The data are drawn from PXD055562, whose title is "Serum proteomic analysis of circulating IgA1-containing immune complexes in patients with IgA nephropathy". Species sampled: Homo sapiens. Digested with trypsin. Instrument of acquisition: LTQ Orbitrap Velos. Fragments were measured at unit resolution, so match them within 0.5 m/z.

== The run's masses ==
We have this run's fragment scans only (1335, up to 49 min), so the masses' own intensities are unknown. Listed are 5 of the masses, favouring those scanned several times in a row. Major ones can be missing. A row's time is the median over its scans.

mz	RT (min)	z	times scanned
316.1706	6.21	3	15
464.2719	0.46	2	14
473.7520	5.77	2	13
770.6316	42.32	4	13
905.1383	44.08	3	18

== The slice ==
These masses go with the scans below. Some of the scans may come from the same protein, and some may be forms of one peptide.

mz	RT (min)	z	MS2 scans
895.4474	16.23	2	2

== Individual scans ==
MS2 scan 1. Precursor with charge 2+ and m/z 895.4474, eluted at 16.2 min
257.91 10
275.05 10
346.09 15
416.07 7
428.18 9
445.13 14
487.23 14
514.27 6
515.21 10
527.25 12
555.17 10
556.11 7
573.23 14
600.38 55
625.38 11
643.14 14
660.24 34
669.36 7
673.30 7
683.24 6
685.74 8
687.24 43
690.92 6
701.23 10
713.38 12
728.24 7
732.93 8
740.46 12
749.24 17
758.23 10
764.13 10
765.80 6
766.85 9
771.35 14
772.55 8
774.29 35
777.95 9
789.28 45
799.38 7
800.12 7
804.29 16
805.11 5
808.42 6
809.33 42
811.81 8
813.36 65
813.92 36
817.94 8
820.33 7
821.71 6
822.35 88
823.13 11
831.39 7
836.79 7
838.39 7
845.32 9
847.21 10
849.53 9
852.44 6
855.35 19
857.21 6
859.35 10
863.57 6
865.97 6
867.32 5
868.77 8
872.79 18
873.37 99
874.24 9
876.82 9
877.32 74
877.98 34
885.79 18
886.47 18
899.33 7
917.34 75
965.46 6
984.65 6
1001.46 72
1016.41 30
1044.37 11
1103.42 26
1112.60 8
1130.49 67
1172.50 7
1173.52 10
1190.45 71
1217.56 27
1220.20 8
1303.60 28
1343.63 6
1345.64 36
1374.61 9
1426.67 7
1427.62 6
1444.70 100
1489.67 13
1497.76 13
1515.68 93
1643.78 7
Plausible peptides:
1) TAKDALSSVQESQVAQQ	0.99
Assigned peaks: y2 (275.05), y3 (346.09), b4 (416.07), y4-NH3 or b9-H2O^2+ (428.18), y4 (445.13), b5 (487.23), y5-H2O (555.17), y5 (573.23), b6 (600.38), y6 (660.24), b7-H2O (669.36), b13^2+ (673.30), b7 (687.24), y7-H2O (771.35), y7-H2O isotope (772.55), b8 (774.29), y7 (789.28), y15^2+ (809.33), b16^2+ (822.35), y16^2+ or a9 (845.32), b9-H2O (855.35), b9 (873.37), b9 isotope (874.24), prec-H2O^2+ (886.47), y8-H2O (899.33), y8 (917.34), b10 (1001.46), y9 (1016.41), y10 (1103.42), b11-H2O (1112.60), b11 (1130.49), y11-H2O (1172.50), y11-NH3 (1173.52), y11 (1190.45), b12 (1217.56), y12 (1303.60), b13 (1345.64), y13 (1374.61), b14-H2O (1426.67), b14 (1444.70), y14 (1489.67), b15-H2O (1497.76), b15 (1515.68), b16 (1643.78)

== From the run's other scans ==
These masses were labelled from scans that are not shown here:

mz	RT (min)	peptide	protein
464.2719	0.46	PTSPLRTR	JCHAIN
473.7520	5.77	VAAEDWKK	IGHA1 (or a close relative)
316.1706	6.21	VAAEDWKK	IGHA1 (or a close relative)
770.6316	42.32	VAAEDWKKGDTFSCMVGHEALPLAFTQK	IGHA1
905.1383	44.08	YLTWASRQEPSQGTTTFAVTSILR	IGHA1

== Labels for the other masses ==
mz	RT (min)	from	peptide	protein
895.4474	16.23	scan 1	TAKDALSSVQESQVAQQ	APOC3